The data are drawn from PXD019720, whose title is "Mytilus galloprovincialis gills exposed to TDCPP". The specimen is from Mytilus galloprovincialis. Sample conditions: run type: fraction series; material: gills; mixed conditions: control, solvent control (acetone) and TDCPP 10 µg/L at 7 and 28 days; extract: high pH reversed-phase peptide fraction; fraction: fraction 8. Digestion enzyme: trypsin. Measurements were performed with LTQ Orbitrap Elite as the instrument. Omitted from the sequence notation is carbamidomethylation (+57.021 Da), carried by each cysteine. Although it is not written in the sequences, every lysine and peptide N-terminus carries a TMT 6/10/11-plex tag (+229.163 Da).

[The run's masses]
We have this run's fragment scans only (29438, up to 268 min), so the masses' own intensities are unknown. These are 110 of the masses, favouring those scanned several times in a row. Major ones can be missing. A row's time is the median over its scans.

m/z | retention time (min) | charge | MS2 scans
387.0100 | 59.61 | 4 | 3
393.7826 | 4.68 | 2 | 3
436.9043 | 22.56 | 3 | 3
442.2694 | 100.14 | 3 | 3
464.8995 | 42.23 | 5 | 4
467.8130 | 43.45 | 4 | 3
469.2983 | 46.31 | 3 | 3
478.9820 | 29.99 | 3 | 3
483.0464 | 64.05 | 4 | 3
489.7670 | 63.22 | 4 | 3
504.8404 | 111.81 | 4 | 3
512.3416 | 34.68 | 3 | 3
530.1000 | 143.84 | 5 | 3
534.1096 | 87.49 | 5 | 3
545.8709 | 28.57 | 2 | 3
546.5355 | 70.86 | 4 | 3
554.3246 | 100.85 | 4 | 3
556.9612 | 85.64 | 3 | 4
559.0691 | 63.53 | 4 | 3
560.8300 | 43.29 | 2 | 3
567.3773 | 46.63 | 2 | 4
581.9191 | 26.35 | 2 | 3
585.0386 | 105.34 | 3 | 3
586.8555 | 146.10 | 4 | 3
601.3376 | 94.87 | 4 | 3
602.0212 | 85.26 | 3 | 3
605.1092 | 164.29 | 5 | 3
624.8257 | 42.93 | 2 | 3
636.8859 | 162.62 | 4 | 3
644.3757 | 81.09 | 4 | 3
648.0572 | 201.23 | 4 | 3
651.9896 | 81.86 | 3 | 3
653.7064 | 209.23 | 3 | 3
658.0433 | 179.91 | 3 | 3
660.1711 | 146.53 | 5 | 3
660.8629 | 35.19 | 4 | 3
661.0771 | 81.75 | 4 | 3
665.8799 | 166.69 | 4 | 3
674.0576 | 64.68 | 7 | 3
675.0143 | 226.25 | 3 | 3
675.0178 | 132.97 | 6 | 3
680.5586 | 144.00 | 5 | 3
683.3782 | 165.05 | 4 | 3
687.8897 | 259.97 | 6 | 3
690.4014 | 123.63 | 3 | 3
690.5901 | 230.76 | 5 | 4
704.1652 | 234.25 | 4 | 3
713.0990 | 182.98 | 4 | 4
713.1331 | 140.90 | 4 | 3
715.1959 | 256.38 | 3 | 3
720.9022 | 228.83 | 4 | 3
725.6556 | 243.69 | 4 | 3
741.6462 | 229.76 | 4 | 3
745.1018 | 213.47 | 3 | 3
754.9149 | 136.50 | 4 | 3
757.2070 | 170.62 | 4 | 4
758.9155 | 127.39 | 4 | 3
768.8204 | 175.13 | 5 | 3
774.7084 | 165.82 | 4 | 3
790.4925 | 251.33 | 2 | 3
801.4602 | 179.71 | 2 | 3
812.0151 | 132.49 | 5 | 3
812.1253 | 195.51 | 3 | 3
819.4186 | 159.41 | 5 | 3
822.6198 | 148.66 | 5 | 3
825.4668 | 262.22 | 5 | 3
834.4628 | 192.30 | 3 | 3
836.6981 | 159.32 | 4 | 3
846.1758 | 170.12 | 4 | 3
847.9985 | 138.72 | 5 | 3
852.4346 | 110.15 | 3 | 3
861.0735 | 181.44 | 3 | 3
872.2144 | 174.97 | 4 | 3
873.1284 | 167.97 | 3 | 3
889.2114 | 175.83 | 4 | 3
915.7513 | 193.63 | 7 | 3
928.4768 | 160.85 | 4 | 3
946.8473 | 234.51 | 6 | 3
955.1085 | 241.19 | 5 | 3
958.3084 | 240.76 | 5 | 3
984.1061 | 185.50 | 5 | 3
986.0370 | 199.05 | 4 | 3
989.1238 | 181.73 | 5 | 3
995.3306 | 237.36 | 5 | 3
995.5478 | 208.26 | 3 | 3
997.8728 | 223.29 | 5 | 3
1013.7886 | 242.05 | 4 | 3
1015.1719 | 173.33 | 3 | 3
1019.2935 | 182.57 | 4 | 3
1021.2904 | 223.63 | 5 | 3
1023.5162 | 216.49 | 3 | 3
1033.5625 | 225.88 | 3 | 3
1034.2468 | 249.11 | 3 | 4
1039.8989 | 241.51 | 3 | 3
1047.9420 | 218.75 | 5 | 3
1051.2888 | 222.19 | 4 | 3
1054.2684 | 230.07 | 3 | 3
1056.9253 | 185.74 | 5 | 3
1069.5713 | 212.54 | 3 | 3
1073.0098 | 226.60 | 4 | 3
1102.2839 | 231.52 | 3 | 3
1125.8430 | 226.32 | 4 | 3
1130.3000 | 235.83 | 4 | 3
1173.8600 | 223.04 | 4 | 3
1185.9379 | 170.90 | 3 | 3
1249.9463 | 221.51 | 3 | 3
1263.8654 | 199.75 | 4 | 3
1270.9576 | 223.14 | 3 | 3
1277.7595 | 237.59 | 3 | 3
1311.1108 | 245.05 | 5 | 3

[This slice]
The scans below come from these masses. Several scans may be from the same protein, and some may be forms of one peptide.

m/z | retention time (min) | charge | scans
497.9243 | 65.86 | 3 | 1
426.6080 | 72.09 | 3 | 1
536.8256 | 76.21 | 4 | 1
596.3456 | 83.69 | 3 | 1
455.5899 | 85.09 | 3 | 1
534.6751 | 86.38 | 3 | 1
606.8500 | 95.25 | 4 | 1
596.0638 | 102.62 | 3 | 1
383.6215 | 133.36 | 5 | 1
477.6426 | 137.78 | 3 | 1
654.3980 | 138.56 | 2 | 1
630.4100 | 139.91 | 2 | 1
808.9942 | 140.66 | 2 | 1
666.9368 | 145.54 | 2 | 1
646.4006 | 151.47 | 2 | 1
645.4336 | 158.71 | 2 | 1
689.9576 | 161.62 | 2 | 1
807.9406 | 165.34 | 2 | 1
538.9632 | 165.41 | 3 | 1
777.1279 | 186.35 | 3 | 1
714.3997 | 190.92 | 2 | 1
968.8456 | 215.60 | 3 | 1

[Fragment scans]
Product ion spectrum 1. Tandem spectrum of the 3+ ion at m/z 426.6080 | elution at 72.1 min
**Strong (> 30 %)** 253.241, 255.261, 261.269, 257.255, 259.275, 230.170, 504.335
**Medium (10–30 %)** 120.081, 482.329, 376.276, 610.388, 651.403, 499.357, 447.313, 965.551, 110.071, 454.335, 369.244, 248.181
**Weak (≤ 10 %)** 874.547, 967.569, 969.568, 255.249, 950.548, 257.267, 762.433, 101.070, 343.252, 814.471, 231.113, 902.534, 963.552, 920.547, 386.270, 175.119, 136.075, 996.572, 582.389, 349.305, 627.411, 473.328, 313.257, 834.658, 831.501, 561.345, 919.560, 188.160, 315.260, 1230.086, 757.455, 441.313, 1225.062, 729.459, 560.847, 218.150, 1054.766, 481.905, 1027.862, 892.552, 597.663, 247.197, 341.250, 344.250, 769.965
Best match: RIQFGAK
Confidence in the match: almost certain
From: Amine oxidase domain-containing protein (MGAL_10B084711, A0A8B6G0D3)
Annotation: y_1 at 376.276 | y_2 at 447.313 | y_3 at 504.335 | y_4 at 651.403 | y_6 at 892.552 | b_1 at 386.270 | b_2 at 499.357 | b_3 at 627.411 | b_5 at 831.501 | b_6 at 902.534 | y_5-17 at 762.433 | b_2-17 at 482.329 | b_3-17 at 610.388 | b_4-17 at 757.455 | b_5-17 at 814.471 | a_6 at 874.547 | immonium Q at 101.070 | immonium F at 120.081 | cleaved tag at 230.170

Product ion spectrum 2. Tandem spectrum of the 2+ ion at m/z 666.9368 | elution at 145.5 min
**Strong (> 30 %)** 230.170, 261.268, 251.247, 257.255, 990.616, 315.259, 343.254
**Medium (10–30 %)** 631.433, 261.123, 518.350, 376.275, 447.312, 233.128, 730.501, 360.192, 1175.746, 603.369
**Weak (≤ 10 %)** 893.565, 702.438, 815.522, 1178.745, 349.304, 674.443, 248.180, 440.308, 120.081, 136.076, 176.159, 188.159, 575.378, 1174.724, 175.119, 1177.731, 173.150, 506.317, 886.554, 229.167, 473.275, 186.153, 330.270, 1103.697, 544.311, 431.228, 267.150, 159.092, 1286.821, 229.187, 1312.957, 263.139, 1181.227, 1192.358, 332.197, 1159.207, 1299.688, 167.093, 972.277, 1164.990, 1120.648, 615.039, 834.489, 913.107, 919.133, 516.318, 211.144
Best match: LPYVLAAK
Confidence in the match: almost certain
From: Contactin 1 (MGAL_10B010122, A0A8B6E9I2)
Annotation: y_1 at 376.275 | y_2 at 447.312 | y_3 at 518.350 | y_4 at 631.433 | y_5 at 730.501 | y_6 at 893.565 | y_7 at 990.616 | b_1 at 343.254 | b_2 at 440.308 | b_3 at 603.369 | b_4 at 702.438 | b_5 at 815.522 | b_6 at 886.554 | a_1 at 315.259 | a_3 at 575.378 | a_4 at 674.443 | internal PYV at 360.192 | internal PYVL at 473.275 | internal PYVLA at 544.311 | immonium Y at 136.076 | cleaved tag at 230.170

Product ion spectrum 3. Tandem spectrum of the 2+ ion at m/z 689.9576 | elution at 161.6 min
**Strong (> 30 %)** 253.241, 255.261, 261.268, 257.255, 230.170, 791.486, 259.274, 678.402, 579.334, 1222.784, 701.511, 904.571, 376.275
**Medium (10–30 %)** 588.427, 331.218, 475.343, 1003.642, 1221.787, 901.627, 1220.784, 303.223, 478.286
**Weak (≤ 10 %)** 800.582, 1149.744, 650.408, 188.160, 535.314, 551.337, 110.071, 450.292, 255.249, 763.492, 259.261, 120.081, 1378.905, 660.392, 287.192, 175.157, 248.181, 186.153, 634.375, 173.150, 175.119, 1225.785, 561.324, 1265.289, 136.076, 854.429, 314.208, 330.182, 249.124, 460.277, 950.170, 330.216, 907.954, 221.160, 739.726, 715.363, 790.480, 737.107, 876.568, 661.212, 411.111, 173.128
Best match: TFTVLLVK
Confidence in the match: almost certain
From: Uncharacterized protein (MGAL_10B029100, A0A8B6DM52)
Annotation: y_1 at 376.275 | y_2 at 475.343 | y_3 at 588.427 | y_4 at 701.511 | y_5 at 800.582 | y_6 at 901.627 | b_1 at 331.218 | b_2 at 478.286 | b_3 at 579.334 | b_4 at 678.402 | b_5 at 791.486 | b_6 at 904.571 | b_7 at 1003.642 | b_2-18 at 460.277 | b_3-18 at 561.324 | b_4-18 at 660.392 | a_1 at 303.223 | a_2 at 450.292 | a_3 at 551.337 | a_4 at 650.408 | a_5 at 763.492 | p at 1378.905 | internal TVL at 314.208 | immonium F at 120.081 | cleaved tag at 230.170

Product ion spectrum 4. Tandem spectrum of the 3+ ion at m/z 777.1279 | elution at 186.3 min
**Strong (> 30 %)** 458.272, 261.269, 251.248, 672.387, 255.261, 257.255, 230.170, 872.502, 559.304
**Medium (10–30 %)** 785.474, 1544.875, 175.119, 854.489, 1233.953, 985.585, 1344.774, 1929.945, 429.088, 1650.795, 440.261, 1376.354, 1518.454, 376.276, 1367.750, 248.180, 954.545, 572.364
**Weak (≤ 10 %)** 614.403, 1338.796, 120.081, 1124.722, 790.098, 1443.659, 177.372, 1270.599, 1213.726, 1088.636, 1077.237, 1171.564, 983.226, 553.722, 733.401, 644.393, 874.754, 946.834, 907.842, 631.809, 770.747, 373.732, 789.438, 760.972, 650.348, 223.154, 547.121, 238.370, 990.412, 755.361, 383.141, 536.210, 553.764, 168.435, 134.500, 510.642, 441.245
Best match: GGTNIISLMAIVKDPVSR
Confidence in the match: highly likely
From: non-specific serine/threonine protein kinase (MGAL_10B043478, A0A8B6G6Y8)
Annotation: y_1 at 175.119 | y_4 at 458.272 | y_10 at 1344.774 | b_4 at 559.304 | b_5 at 672.387 | b_6 at 785.474 | b_7 at 872.502 | b_8 at 985.585 | y_4-18 at 440.261 | y_4-17 at 441.245 | b_7-18 at 854.489 | a_5 at 644.393 | internal VKD at 572.364 | cleaved tag at 230.170

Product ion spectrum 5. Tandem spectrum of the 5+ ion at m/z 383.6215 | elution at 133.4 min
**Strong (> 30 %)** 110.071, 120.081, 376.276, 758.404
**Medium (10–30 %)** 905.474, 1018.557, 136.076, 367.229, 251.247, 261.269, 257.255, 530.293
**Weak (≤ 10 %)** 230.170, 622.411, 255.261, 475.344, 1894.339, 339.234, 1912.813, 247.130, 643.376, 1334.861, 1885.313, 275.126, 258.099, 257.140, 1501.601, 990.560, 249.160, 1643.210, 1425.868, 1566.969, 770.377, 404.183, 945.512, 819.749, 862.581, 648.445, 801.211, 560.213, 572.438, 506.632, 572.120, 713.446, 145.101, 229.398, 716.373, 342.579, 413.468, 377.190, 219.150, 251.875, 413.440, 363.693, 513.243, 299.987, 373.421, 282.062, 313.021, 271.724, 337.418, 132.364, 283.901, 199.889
Best match: HYLDFIHHFVK
Confidence in the match: almost certain
From: Dynein heavy chain 1, cytosolic (MGAL_10B028898, A0A8B6BRE7)
Annotation: y_1 at 376.276 | y_2 at 475.344 | y_3 at 622.411 | b_1 at 367.229 | b_2 at 530.293 | b_3 at 643.376 | b_4 at 758.404 | b_5 at 905.474 | b_6 at 1018.557 | a_1 at 339.234 | a_6 at 990.560 | internal HH-28 at 247.130 | internal HH at 275.126 | internal DFIH at 513.243 | immonium H at 110.071 | immonium F at 120.081 | immonium Y at 136.076 | cleaved tag at 230.170

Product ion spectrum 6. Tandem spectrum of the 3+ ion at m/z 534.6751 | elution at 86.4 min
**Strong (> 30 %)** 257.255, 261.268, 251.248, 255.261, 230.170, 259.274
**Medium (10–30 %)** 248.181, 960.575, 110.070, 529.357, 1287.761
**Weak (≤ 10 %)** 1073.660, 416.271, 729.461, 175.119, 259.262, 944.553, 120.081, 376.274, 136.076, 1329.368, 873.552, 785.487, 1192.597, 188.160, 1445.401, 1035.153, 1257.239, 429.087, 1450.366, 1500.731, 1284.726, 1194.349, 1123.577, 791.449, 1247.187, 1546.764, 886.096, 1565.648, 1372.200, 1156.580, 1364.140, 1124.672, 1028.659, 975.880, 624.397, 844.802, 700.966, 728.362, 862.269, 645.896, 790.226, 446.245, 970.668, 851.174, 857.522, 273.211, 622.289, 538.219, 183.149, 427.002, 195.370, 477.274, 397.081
Best match: SVLISAGNVKR
Confidence in the match: highly likely
From: Dynein heavy chain 1, cytosolic (MGAL_10B028898, A0A8B6BRE7)
Annotation: y_1 at 175.119 | y_6 at 873.552 | y_7 at 960.575 | y_8 at 1073.660 | b_2 at 416.271 | b_3 at 529.357 | b_5 at 729.461 | b_7 at 857.522 | y_5-17 at 785.487 | cleaved tag at 230.170

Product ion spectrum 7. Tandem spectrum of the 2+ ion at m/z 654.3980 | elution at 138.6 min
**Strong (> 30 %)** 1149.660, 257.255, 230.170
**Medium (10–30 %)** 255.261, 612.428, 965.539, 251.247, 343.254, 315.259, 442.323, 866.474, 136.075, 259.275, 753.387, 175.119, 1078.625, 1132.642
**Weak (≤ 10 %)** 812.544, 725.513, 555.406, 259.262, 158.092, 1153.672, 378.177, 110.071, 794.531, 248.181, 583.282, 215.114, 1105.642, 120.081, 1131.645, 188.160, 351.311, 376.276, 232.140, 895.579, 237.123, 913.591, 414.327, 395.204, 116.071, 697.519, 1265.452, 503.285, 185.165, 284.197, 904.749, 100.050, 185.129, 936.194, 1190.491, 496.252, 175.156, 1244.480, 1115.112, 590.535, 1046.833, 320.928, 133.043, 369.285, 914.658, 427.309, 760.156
Best match: LVLGISTYGR
Confidence in the match: highly likely
Other possibilities: IVLGISTYGR [less likely]
Leucine and isoleucine cannot be told apart here.
From: Chitinase (MGAL_10B011219, A0A8B6E560)
Annotation, assuming the first: y_1 at 175.119 | y_2 at 232.140 | y_3 at 395.204 | y_4 at 496.252 | y_5 at 583.282 | y_7 at 753.387 | y_8 at 866.474 | y_9 at 965.539 | b_1 at 343.254 | b_2 at 442.323 | b_3 at 555.406 | b_4 at 612.428 | b_5 at 725.513 | b_6 at 812.544 | b_7 at 913.591 | y_1-17 at 158.092 | y_2-17 at 215.114 | y_3-17 at 378.177 | b_6-18 at 794.531 | b_7-18 at 895.579 | a_1 at 315.259 | a_2 at 414.327 | a_5 at 697.519 | internal LGI at 284.197 | immonium Y at 136.075 | cleaved tag at 230.170

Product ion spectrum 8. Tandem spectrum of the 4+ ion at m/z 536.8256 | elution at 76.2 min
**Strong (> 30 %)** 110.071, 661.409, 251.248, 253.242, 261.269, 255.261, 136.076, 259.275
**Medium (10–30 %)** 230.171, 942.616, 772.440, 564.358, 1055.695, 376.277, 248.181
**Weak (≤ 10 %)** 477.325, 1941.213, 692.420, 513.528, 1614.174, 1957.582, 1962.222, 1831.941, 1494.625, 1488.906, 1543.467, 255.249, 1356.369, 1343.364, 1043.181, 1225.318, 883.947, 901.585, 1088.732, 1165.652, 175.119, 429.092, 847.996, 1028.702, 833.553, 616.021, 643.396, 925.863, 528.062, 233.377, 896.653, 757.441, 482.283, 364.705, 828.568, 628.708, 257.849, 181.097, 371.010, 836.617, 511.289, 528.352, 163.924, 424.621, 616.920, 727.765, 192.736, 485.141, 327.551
Best match: KAIGNIHYQPSTK
Confidence in the match: almost certain
From: Amine oxidase domain-containing protein (MGAL_10B084711, A0A8B6G0D3)
Annotation: y_1 at 376.277 | y_2 at 477.325 | y_3 at 564.358 | y_4 at 661.409 | b_4 at 828.568 | b_5 at 942.616 | b_6 at 1055.695 | b_6^2 at 528.352 | y_4-18 at 643.396 | y_5-17 at 772.440 | immonium H at 110.071 | immonium Y at 136.076 | cleaved tag at 230.171

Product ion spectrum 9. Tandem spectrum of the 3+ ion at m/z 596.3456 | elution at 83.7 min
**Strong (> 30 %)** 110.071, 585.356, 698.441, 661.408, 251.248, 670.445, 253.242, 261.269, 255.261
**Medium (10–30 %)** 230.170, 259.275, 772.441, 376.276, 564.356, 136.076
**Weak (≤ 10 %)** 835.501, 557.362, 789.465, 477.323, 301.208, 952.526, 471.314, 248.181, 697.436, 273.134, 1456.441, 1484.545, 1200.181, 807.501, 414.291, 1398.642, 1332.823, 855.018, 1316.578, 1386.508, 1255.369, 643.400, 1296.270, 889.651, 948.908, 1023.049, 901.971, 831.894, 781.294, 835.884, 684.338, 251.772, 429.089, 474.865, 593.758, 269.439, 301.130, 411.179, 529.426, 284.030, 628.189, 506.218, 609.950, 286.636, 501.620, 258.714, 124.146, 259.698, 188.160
Compared with scan 8, this peptide measures about 357.26 Da lighter. The peaks in common include that scan's y_1, y_2, y_3 and y_4. Shifted by that mass: that scan's b_4 to 471.314 (b_3 here), b_5 to 585.356 (b_4 here), b_6 to 698.441 (b_5 here).
Best match: AIGNIHYQPSTK
Confidence in the match: almost certain
From: Amine oxidase domain-containing protein (MGAL_10B084711, A0A8B6G0D3)
Annotation: y_1 at 376.276 | y_2 at 477.323 | y_3 at 564.356 | y_4 at 661.408 | y_5 at 789.465 | y_6 at 952.526 | b_1 at 301.208 | b_2 at 414.291 | b_3 at 471.314 | b_4 at 585.356 | b_5 at 698.441 | b_6 at 835.501 | y_4-18 at 643.400 | y_5-17 at 772.441 | a_4 at 557.362 | a_5 at 670.445 | a_6 at 807.501 | internal HY-28 at 273.134 | internal HY at 301.130 | immonium H at 110.071 | immonium Y at 136.076 | cleaved tag at 230.170

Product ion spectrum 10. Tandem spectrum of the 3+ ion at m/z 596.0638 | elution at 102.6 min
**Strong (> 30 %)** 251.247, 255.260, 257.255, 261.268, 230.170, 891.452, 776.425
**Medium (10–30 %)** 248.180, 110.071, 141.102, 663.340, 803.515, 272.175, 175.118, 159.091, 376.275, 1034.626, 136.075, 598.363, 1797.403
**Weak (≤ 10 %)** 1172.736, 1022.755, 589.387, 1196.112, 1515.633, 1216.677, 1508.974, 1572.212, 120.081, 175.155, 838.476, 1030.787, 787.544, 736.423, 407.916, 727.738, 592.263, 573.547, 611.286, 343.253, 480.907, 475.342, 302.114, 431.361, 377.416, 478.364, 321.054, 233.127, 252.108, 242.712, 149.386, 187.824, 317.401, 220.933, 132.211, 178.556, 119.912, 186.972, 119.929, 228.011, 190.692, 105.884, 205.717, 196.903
Best match: KVTPVTLNVK
Confidence in the match: highly likely
From: Hydrocephalus-inducing protein (MGAL_10B001157, A0A8B6GDL3)
Annotation: y_1 at 376.275 | y_2 at 475.342 | y_3 at 589.387 | y_5 at 803.515 | b_3 at 787.544 | cleaved tag at 230.170

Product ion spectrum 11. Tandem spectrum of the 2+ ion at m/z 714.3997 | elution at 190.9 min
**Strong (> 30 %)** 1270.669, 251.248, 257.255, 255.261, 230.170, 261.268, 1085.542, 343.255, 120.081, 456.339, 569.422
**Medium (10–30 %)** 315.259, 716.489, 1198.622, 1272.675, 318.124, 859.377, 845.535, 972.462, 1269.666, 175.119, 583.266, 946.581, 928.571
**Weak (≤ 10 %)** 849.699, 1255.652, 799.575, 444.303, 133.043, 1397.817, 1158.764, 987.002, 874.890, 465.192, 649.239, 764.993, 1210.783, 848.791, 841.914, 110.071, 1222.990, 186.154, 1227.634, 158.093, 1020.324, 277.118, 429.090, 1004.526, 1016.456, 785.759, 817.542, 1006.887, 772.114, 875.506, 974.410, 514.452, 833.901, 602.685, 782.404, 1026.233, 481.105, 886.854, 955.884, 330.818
Best match: LLIFETFCR
Confidence in the match: almost certain
From: Eukaryotic translation initiation factor 3 subunit E (MGAL_10B018328, A0A8B6E095)
Annotation: y_1 at 175.119 | y_4 at 583.266 | y_6 at 859.377 | y_7 at 972.462 | y_8 at 1085.542 | b_1 at 343.255 | b_2 at 456.339 | b_3 at 569.422 | b_4 at 716.489 | b_5 at 845.535 | b_6 at 946.581 | y_1-17 at 158.093 | y_2-17 at 318.124 | y_3-17 at 465.192 | b_6-18 at 928.571 | a_1 at 315.259 | a_5 at 817.542 | immonium F at 120.081 | immonium C(cam) at 133.043 | cleaved tag at 230.170

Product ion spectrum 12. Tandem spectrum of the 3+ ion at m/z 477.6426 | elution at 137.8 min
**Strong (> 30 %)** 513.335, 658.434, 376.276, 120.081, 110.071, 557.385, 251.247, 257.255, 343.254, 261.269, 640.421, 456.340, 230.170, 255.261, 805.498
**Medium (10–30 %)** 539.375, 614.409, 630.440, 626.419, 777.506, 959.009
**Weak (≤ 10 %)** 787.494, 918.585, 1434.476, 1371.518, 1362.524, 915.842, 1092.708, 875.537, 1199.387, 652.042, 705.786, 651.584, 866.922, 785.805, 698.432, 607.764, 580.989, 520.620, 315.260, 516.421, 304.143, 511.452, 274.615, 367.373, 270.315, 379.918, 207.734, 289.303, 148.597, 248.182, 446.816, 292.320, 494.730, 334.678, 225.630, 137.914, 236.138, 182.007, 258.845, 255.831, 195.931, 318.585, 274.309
Best match: LLTTFIHK
Confidence in the match: almost certain
From: Dynein heavy chain 1, cytosolic (MGAL_10B028898, A0A8B6BRE7)
Annotation: y_1 at 376.276 | y_2 at 513.335 | y_3 at 626.419 | b_1 at 343.254 | b_2 at 456.340 | b_3 at 557.385 | b_4 at 658.434 | b_5 at 805.498 | b_6 at 918.585 | b_3-18 at 539.375 | b_4-18 at 640.421 | b_5-18 at 787.494 | a_1 at 315.260 | a_4 at 630.440 | a_5 at 777.506 | immonium H at 110.071 | immonium F at 120.081 | cleaved tag at 230.170

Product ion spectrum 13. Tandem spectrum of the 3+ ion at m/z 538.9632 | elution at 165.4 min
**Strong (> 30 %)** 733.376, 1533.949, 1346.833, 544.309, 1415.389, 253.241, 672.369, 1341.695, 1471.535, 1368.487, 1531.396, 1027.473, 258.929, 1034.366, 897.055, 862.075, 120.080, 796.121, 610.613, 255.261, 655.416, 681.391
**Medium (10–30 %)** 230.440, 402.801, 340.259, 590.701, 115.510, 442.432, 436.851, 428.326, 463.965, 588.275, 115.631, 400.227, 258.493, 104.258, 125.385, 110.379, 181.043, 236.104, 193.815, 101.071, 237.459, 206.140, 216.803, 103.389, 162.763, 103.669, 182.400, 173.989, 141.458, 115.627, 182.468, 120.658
Best match: WQQPLFWQPR
Confidence in the match: highly likely
From: UPAR/Ly6 domain-containing protein (MGAL_10B032446, A0A8B6H0E9)
Annotation: y_3 at 400.227 | y_5 at 733.376 | b_2 at 544.309 | b_3 at 672.369 | immonium Q at 101.071 | immonium F at 120.080

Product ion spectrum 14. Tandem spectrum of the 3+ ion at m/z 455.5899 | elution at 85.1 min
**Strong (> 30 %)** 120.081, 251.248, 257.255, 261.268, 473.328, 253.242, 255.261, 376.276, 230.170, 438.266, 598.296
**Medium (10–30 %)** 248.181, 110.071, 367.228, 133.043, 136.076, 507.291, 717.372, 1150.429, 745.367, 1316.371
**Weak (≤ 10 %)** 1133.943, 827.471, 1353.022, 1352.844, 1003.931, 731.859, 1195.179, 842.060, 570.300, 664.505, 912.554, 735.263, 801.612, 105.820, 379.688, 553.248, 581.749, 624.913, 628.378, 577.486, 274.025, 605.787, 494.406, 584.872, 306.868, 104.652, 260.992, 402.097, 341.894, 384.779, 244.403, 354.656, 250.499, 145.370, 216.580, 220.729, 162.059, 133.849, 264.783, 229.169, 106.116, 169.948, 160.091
Best match: HACFFPK
Confidence in the match: almost certain
From: Tyrosine-protein kinase (MGAL_10B061518, A0A8B6GTZ4)
Annotation: y_1 at 376.276 | y_2 at 473.328 | b_1 at 367.228 | b_2 at 438.266 | b_3 at 598.296 | b_4 at 745.367 | a_3 at 570.300 | a_4 at 717.372 | immonium H at 110.071 | immonium F at 120.081 | immonium C(cam) at 133.043 | cleaved tag at 230.170

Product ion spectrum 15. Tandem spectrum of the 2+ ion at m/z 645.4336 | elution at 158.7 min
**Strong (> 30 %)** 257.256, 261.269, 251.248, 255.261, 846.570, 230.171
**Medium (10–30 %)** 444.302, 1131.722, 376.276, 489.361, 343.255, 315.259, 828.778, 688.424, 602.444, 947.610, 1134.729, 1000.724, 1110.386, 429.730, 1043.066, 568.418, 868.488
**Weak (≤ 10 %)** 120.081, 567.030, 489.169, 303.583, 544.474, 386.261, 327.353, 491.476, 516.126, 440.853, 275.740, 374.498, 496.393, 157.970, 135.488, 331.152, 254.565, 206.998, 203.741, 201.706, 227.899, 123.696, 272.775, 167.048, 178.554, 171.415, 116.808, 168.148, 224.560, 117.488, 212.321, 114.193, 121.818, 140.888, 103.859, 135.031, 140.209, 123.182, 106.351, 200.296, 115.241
Best match: LTPFIIK
Confidence in the match: about even
From: Eukaryotic translation initiation factor 5 (MGAL_10B091495, A0A8B6DGB3), if the peptide is right
Annotation: y_1 at 376.276 | y_2 at 489.361 | y_3 at 602.444 | y_5 at 846.570 | y_6 at 947.610 | b_1 at 343.255 | b_2 at 444.302 | b_4 at 688.424 | a_1 at 315.259 | immonium F at 120.081 | cleaved tag at 230.171

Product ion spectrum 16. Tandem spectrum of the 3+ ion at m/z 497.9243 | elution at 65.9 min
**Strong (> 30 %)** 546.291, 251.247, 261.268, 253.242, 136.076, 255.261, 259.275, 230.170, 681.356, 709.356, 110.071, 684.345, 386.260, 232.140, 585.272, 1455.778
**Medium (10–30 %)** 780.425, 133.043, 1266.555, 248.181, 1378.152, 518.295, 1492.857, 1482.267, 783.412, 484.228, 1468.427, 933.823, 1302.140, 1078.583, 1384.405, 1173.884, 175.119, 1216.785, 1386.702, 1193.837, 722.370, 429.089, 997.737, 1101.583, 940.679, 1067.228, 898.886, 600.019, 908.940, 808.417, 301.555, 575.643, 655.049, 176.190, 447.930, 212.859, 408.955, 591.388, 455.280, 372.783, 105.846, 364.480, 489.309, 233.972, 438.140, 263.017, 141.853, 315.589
Best match: GVCYVVTHDGR
Confidence in the match: almost certain
From: 40S ribosomal protein S4 (MGAL_10B081526, A0A8B6FLH7)
Annotation: y_1 at 175.119 | y_2 at 232.140 | y_4 at 484.228 | y_5 at 585.272 | y_6 at 684.345 | y_7 at 783.412 | b_2 at 386.260 | b_3 at 546.291 | b_4 at 709.356 | b_5 at 808.417 | a_3 at 518.295 | a_4 at 681.356 | a_5 at 780.425 | immonium H at 110.071 | immonium C(cam) at 133.043 | immonium Y at 136.076 | cleaved tag at 230.170

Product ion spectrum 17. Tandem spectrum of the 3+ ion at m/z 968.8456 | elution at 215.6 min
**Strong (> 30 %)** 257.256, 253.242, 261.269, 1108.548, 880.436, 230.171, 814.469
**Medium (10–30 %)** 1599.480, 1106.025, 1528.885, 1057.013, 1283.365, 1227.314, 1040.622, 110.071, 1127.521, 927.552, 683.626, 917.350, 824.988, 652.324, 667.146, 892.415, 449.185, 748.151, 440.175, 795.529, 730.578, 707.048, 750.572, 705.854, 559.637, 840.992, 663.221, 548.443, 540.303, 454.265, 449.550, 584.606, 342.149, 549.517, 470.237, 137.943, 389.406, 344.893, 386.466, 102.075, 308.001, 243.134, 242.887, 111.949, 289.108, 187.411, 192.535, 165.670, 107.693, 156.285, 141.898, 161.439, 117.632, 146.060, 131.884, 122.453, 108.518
Best match: YFPENIDPFLCTHIIYAFGK as its M+1 isotope
Confidence in the match: more likely than not
From: a variant or close relative of Chitinase (MGAL_10B011219, A0A8B6E560), if the peptide is right
Annotation: y_5 at 814.469 | y_6 at 927.552 | y_7 at 1040.622 | b_2 at 540.303 | b_5 at 880.436 | b_7 at 1108.548 | immonium H at 110.071 | cleaved tag at 230.171

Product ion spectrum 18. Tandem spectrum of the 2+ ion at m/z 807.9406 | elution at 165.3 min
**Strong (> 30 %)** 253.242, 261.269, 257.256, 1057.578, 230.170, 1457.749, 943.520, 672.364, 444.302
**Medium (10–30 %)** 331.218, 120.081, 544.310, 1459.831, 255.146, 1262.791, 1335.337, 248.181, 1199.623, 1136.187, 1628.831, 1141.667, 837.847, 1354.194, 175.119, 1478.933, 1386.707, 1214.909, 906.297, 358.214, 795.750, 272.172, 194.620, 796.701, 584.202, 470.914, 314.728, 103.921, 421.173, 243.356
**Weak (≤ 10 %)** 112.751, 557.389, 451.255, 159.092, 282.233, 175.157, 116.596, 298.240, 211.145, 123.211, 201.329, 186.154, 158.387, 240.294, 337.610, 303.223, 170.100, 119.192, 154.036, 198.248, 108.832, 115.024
Best match: WQQPLFWQPR
Confidence in the match: almost certain
From: UPAR/Ly6 domain-containing protein (MGAL_10B032446, A0A8B6H0E9)
Annotation: y_1 at 175.119 | y_2 at 272.172 | y_7 at 943.520 | y_9 at 1199.623 | b_2 at 544.310 | b_3 at 672.364 | y_2-17 at 255.146 | immonium F at 120.081 | immonium W at 159.092 | cleaved tag at 230.170

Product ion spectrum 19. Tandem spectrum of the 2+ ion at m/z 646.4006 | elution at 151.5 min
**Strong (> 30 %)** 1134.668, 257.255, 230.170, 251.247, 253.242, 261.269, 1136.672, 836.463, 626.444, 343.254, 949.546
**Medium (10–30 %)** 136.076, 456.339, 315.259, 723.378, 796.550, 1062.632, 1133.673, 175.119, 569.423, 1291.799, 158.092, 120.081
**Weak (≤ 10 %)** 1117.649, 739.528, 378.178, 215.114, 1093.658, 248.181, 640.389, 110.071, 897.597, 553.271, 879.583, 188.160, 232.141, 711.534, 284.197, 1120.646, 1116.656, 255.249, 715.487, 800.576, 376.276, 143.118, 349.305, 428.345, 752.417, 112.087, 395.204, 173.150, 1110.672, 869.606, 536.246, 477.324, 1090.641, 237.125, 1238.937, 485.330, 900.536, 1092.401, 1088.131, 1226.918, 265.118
Best match: LILGIGTYGR
Confidence in the match: almost certain
From: a variant or close relative of Chitinase (MGAL_10B011219, A0A8B6E560)
Annotation: y_1 at 175.119 | y_2 at 232.141 | y_3 at 395.204 | y_5 at 553.271 | y_7 at 723.378 | y_8 at 836.463 | y_9 at 949.546 | b_1 at 343.254 | b_2 at 456.339 | b_3 at 569.423 | b_4 at 626.444 | b_5 at 739.528 | b_6 at 796.550 | b_7 at 897.597 | y_1-17 at 158.092 | y_2-17 at 215.114 | y_3-17 at 378.178 | y_5-17 at 536.246 | b_7-18 at 879.583 | a_1 at 315.259 | a_2 at 428.345 | a_5 at 711.534 | a_7 at 869.606 | p at 1291.799 | internal ILG at 284.197 | immonium R-17 at 112.087 | immonium Y at 136.076 | cleaved tag at 230.170

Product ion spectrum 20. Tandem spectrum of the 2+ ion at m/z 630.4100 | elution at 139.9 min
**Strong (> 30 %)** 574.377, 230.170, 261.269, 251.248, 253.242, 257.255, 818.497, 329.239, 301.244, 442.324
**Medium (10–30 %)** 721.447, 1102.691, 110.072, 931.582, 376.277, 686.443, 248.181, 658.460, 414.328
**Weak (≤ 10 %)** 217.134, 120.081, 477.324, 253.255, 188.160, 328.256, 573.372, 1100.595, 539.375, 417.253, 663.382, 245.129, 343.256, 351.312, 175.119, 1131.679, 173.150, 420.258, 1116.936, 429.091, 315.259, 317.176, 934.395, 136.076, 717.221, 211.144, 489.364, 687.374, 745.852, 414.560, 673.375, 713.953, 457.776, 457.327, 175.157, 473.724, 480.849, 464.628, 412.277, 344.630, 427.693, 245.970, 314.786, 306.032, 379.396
Best match: VLPFPTK
Confidence in the match: highly likely
From: Aprataxin and PNK-like factor (MGAL_10B067473, A0A8B6GZN8)
Annotation: y_1 at 376.277 | y_2 at 477.324 | y_3 at 574.377 | y_4 at 721.447 | y_5 at 818.497 | y_6 at 931.582 | b_1 at 329.239 | b_2 at 442.324 | b_3 at 539.375 | b_4 at 686.443 | a_1 at 301.244 | a_2 at 414.328 | immonium F at 120.081 | cleaved tag at 230.170

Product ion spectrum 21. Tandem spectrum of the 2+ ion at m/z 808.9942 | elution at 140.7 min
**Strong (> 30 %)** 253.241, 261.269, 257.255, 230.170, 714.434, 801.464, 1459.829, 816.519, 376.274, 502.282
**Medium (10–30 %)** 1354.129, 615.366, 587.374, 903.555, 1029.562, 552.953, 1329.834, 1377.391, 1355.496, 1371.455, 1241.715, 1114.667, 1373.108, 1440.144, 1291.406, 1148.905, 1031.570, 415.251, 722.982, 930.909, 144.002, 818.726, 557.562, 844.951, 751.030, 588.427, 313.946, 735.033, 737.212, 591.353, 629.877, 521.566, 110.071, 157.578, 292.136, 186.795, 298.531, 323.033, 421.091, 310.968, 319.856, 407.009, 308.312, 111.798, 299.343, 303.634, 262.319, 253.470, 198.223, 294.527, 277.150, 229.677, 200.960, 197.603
Best match: ANSLVSPMLVK
Confidence in the match: almost certain
From: Protein DJ-1 (MGAL_10B078820, A0A8B6HEF8)
Annotation: y_1 at 376.274 | y_3 at 588.427 | y_5 at 816.519 | y_6 at 903.555 | b_2 at 415.251 | b_3 at 502.282 | b_4 at 615.366 | b_5 at 714.434 | b_6 at 801.464 | b_8 at 1029.562 | b_10 at 1241.715 | a_4 at 587.374 | cleaved tag at 230.170

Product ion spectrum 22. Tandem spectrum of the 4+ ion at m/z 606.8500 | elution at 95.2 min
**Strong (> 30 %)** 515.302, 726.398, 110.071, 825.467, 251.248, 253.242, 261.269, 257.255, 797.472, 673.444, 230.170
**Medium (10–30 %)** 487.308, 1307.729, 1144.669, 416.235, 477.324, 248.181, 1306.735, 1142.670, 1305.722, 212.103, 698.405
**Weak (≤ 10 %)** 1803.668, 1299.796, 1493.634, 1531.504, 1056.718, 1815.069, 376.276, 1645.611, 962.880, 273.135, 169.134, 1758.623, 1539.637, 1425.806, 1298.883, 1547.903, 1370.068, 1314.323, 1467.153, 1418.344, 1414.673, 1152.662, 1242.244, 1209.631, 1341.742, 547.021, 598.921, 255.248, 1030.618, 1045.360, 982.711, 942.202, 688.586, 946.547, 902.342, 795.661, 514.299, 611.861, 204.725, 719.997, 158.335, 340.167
Best match: EGVPNVHYGVIGSGRPVTK
Confidence in the match: almost certain
From: Winged helix-turn-helix domain-containing protein (MGAL_10B088903, A0A8B6G020)
Annotation: y_1 at 376.276 | y_2 at 477.324 | y_4 at 673.444 | y_7^2 at 487.308 | y_8 at 1030.618 | y_11 at 1299.796 | b_2 at 416.235 | b_3 at 515.302 | b_5 at 726.398 | b_6 at 825.467 | y_16-18^2 at 946.547 | a_5 at 698.405 | a_6 at 797.472 | internal PN at 212.103 | immonium H at 110.071 | cleaved tag at 230.170

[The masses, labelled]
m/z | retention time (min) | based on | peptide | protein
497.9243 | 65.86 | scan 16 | GVCYVVTHDGR | 40S ribosomal protein S4 (A0A8B6FLH7)
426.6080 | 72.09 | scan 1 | RIQFGAK | Amine oxidase domain-containing protein (A0A8B6G0D3)
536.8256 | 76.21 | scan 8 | KAIGNIHYQPSTK | Amine oxidase domain-containing protein (A0A8B6G0D3)
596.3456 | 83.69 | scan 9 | AIGNIHYQPSTK | Amine oxidase domain-containing protein (A0A8B6G0D3)
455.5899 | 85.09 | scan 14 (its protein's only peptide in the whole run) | HACFFPK | Tyrosine-protein kinase (A0A8B6GTZ4) (rests on one peptide)
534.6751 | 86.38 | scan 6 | SVLISAGNVKR | Dynein heavy chain 1, cytosolic (A0A8B6BRE7)
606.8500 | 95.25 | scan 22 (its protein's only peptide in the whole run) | EGVPNVHYGVIGSGRPVTK | Winged helix-turn-helix domain-containing protein (A0A8B6G020) (rests on one peptide)
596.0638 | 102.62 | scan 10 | KVTPVTLNVK | Hydrocephalus-inducing protein (A0A8B6GDL3)
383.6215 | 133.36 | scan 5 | HYLDFIHHFVK | Dynein heavy chain 1, cytosolic (A0A8B6BRE7)
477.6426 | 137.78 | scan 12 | LLTTFIHK | Dynein heavy chain 1, cytosolic (A0A8B6BRE7)
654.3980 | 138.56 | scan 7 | LVLGISTYGR | Chitinase (A0A8B6E560)
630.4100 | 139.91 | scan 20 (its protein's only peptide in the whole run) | VLPFPTK | Aprataxin and PNK-like factor (A0A8B6GZN8) (rests on one peptide)
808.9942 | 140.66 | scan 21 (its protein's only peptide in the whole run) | ANSLVSPMLVK | Protein DJ-1 (A0A8B6HEF8) (rests on one peptide)
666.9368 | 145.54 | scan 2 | LPYVLAAK | Contactin 1 (A0A8B6E9I2)
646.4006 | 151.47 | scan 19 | LILGIGTYGR | a variant or close relative of Chitinase (A0A8B6E560)
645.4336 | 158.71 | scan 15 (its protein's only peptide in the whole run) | LTPFIIK (only a guess) | Eukaryotic translation initiation factor 5 (A0A8B6DGB3), if the peptide is right (rests on one peptide)
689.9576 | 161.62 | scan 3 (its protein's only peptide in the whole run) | TFTVLLVK | Uncharacterized protein (A0A8B6DM52) (rests on one peptide)
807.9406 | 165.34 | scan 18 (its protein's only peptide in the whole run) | WQQPLFWQPR | UPAR/Ly6 domain-containing protein (A0A8B6H0E9) (rests on one peptide)
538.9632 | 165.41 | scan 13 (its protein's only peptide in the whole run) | WQQPLFWQPR | UPAR/Ly6 domain-containing protein (A0A8B6H0E9) (rests on one peptide)
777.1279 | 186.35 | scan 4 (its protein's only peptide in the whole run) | GGTNIISLMAIVKDPVSR | non-specific serine/threonine protein kinase (A0A8B6G6Y8) (rests on one peptide)
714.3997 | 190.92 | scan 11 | LLIFETFCR | Eukaryotic translation initiation factor 3 subunit E (A0A8B6E095)
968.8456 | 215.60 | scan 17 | YFPENIDPFLCTHIIYAFGK as its M+1 isotope (uncertain) | a variant or close relative of Chitinase (A0A8B6E560), if the peptide is right

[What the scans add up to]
- Scans 1, 8 and 9: 3 peptides of Amine oxidase domain-containing protein (MGAL_10B084711, A0A8B6G0D3). These scans cover residues 352-358 and 412-424 of its 583 residues.
- Scans 5, 6 and 12: 3 peptides of Dynein heavy chain 1, cytosolic (MGAL_10B028898, A0A8B6BRE7). These scans cover residues 190-200, 1267-1277 and 2363-2370 of its 2755 residues.
- Scans 7 and 19: 2 peptides of Chitinase (MGAL_10B011219, A0A8B6E560) or of its close relatives. Scan 17 may belong here too.